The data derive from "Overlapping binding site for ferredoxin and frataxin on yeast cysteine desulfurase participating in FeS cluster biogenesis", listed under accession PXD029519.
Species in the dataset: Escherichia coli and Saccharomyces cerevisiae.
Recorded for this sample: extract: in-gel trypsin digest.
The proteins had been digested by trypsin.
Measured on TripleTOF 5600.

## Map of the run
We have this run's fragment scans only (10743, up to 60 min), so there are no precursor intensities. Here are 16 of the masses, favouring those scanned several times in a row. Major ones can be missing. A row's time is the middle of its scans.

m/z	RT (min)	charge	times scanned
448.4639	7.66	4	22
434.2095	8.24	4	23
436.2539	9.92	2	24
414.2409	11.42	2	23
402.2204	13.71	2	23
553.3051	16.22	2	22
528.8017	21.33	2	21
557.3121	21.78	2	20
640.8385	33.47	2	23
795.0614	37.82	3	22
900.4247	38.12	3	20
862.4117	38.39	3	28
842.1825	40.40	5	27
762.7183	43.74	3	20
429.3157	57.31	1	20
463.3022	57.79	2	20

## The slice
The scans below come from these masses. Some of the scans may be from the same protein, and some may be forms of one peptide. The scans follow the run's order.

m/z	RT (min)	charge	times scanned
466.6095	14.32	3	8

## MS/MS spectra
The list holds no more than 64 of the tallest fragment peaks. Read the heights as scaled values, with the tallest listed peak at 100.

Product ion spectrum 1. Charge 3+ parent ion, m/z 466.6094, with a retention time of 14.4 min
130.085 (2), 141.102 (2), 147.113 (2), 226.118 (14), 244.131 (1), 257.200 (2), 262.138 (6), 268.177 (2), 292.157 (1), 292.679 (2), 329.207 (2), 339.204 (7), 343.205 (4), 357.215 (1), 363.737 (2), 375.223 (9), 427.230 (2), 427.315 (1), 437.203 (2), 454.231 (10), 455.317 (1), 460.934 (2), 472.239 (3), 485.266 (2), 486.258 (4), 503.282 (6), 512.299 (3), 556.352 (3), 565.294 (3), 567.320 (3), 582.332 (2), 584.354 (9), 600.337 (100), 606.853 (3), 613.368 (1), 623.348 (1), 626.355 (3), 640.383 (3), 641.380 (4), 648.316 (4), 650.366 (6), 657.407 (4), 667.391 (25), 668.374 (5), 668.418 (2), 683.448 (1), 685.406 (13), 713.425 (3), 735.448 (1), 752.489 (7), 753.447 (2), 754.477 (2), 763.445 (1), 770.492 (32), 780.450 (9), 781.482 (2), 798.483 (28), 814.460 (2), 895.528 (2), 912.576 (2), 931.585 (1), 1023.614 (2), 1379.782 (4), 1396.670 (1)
Ions assigned: no assignments
Call: unidentified

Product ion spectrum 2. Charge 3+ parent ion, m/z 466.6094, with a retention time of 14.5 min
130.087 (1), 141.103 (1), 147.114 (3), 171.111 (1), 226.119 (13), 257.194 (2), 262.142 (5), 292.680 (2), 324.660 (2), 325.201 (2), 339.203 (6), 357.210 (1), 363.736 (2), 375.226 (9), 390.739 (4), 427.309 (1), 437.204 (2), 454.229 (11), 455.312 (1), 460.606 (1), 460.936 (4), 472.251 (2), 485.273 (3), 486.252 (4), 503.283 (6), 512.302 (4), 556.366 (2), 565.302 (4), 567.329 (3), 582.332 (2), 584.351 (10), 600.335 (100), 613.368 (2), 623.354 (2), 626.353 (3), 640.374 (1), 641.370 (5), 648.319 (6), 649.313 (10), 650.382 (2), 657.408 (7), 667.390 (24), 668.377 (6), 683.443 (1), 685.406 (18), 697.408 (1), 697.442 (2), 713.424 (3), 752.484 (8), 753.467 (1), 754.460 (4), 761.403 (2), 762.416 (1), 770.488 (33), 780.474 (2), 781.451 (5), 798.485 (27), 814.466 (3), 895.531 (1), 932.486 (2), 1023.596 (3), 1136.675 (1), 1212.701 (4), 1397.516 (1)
Ions assigned: no assignments
Call: no confident match

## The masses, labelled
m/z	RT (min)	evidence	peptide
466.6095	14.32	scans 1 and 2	unassigned